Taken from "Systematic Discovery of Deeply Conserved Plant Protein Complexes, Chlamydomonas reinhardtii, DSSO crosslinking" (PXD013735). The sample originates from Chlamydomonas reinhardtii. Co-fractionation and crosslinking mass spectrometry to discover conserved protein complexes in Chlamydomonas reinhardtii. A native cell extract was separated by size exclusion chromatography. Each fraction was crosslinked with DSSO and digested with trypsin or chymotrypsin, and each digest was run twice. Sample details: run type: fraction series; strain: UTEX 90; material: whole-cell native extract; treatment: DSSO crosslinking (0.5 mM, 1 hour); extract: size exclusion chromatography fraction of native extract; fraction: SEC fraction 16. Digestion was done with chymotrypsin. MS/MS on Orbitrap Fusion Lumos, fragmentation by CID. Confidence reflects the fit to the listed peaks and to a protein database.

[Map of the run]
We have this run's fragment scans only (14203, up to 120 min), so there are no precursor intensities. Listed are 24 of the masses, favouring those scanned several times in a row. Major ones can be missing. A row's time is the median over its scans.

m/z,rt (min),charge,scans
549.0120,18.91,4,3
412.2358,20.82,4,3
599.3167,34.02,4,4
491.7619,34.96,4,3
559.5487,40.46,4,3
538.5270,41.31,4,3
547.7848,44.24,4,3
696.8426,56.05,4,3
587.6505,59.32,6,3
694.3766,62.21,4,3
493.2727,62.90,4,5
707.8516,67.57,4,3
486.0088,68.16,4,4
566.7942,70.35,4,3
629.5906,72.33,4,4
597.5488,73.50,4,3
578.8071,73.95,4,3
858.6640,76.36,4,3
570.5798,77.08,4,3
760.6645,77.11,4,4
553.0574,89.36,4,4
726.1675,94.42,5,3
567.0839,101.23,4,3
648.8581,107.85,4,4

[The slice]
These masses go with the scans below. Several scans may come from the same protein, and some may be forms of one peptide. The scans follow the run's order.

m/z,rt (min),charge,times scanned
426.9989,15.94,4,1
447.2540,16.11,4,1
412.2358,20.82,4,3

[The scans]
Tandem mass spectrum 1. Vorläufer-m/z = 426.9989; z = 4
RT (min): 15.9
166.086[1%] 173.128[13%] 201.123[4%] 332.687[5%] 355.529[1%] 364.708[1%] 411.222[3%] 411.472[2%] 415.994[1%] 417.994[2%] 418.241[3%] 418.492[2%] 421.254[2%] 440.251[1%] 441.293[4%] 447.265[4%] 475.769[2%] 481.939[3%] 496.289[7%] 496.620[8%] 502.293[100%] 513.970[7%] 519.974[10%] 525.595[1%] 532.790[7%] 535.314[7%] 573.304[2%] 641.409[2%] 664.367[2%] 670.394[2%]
Interpreted peaks: 166.086 -> y1 | 173.128 -> a2 | 201.123 -> b2 | 332.687 -> y6++ | 355.529 -> y10+++ | 440.251 -> y8++ | 441.293 -> GRVK internal | 475.769 -> y9++ | 496.289 -> b5-NH3 | 502.293 -> y14+++ | 513.970 -> b15+++ | 532.790 -> y10++ | 535.314 -> y15+++ | 641.409 -> b6 | 664.367 -> y6
Potential peptides:
  TVGRVKNASKPSVSKF (confidence 0.90)

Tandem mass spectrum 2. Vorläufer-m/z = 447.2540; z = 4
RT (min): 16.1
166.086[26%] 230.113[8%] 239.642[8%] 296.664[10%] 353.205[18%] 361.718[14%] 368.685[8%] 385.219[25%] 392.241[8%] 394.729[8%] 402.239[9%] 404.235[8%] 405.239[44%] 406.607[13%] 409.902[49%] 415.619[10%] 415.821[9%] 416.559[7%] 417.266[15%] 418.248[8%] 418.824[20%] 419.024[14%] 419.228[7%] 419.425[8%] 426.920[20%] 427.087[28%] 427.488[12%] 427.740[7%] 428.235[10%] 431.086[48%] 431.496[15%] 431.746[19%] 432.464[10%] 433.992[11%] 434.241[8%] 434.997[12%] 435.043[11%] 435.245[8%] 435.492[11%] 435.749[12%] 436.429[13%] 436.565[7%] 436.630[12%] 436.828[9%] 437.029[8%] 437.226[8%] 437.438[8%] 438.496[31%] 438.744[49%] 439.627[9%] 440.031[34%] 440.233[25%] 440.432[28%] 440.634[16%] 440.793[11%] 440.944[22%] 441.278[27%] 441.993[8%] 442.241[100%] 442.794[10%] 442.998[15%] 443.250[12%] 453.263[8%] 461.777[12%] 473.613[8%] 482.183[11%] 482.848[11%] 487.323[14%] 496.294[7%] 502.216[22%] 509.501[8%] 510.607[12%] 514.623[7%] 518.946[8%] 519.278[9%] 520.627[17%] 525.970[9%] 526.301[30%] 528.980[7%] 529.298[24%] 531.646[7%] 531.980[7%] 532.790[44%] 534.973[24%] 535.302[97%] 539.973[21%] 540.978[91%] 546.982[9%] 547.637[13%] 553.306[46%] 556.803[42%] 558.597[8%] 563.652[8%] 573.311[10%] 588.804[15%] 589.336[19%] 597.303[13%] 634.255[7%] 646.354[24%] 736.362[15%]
Interpreted peaks: 166.086 -> y1 | 239.642 -> b4-NH3++ | 296.664 -> b5-NH3++ | 353.205 -> b6-NH3++ | 361.718 -> b6++ | 368.685 -> y6++ | 442.998 -> parent-NH3++++ | 443.250 -> parent-NH3++++ M+1 | 453.263 -> b8-NH3++ | 461.777 -> b8++ | 473.613 -> b12+++ | 510.607 -> y13+++ | 532.790 -> y9++ | 540.978 -> b14+++ | 553.306 -> y14+++ | 589.336 -> y10++ | 646.354 -> y11++ | 736.362 -> y6
Potential peptides:
  KKTHNLTVKPRDTTF (confidence 0.95)

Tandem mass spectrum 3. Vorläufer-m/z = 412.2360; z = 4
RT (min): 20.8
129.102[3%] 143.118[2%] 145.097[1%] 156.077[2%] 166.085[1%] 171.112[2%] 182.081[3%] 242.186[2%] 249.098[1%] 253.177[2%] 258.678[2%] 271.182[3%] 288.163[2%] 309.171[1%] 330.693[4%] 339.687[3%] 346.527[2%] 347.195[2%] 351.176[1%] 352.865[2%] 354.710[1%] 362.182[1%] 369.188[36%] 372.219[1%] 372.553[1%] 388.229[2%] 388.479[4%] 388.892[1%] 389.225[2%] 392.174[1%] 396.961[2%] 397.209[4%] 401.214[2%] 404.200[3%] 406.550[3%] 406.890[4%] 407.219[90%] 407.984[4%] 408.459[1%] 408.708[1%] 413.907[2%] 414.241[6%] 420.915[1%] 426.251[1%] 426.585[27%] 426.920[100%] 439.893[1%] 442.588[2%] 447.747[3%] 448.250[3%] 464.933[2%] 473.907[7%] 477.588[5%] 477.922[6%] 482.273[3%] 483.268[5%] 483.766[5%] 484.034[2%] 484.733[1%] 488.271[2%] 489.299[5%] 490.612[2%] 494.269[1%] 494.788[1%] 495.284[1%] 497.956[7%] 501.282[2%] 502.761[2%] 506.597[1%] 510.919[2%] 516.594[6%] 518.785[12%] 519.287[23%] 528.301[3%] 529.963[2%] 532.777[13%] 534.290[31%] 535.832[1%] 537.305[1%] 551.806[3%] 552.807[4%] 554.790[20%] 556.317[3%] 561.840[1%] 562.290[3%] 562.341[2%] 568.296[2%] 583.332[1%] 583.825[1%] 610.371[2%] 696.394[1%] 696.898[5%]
Interpreted peaks: 156.077 -> y1 | 339.687 -> y7-NH3++ | 351.176 -> b3-H2O | 369.188 -> b3 | 388.892 -> y12+++ | 389.225 -> y12+++ M+1 | 407.984 -> parent-NH3++++ | 426.585 -> y13+++ | 447.747 -> y9++ | 448.250 -> y9++ M+1 | 464.933 -> y14+++ | 482.273 -> b4 | 483.268 -> y10++ | 483.766 -> y10++ M+1 | 518.785 -> y11++ | 610.371 -> b5 | 696.394 -> b14++
Potential peptides:
  RPDLKAAAQARAAAVH (confidence 0.99)

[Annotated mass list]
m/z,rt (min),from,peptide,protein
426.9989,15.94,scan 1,TVGRVKNASKPSVSKF,Ribosomal eL28/Mak16 domain-containing protein (A0A2K3D7C4)
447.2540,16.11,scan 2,KKTHNLTVKPRDTTF,NAD(P)-binding domain-containing protein (A0A2K3DN68)
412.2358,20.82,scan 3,RPDLKAAAQARAAAVH,Ribosomal eL28/Mak16 domain-containing protein (A0A2K3D7C4)

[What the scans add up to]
- Scans 1 and 3: 2 peptides of Ribosomal eL28/Mak16 domain-containing protein (CHLRE_11g467578v5, A0A2K3D7C4). These scans cover residues 62-77 and 100-115 of its 126 residues.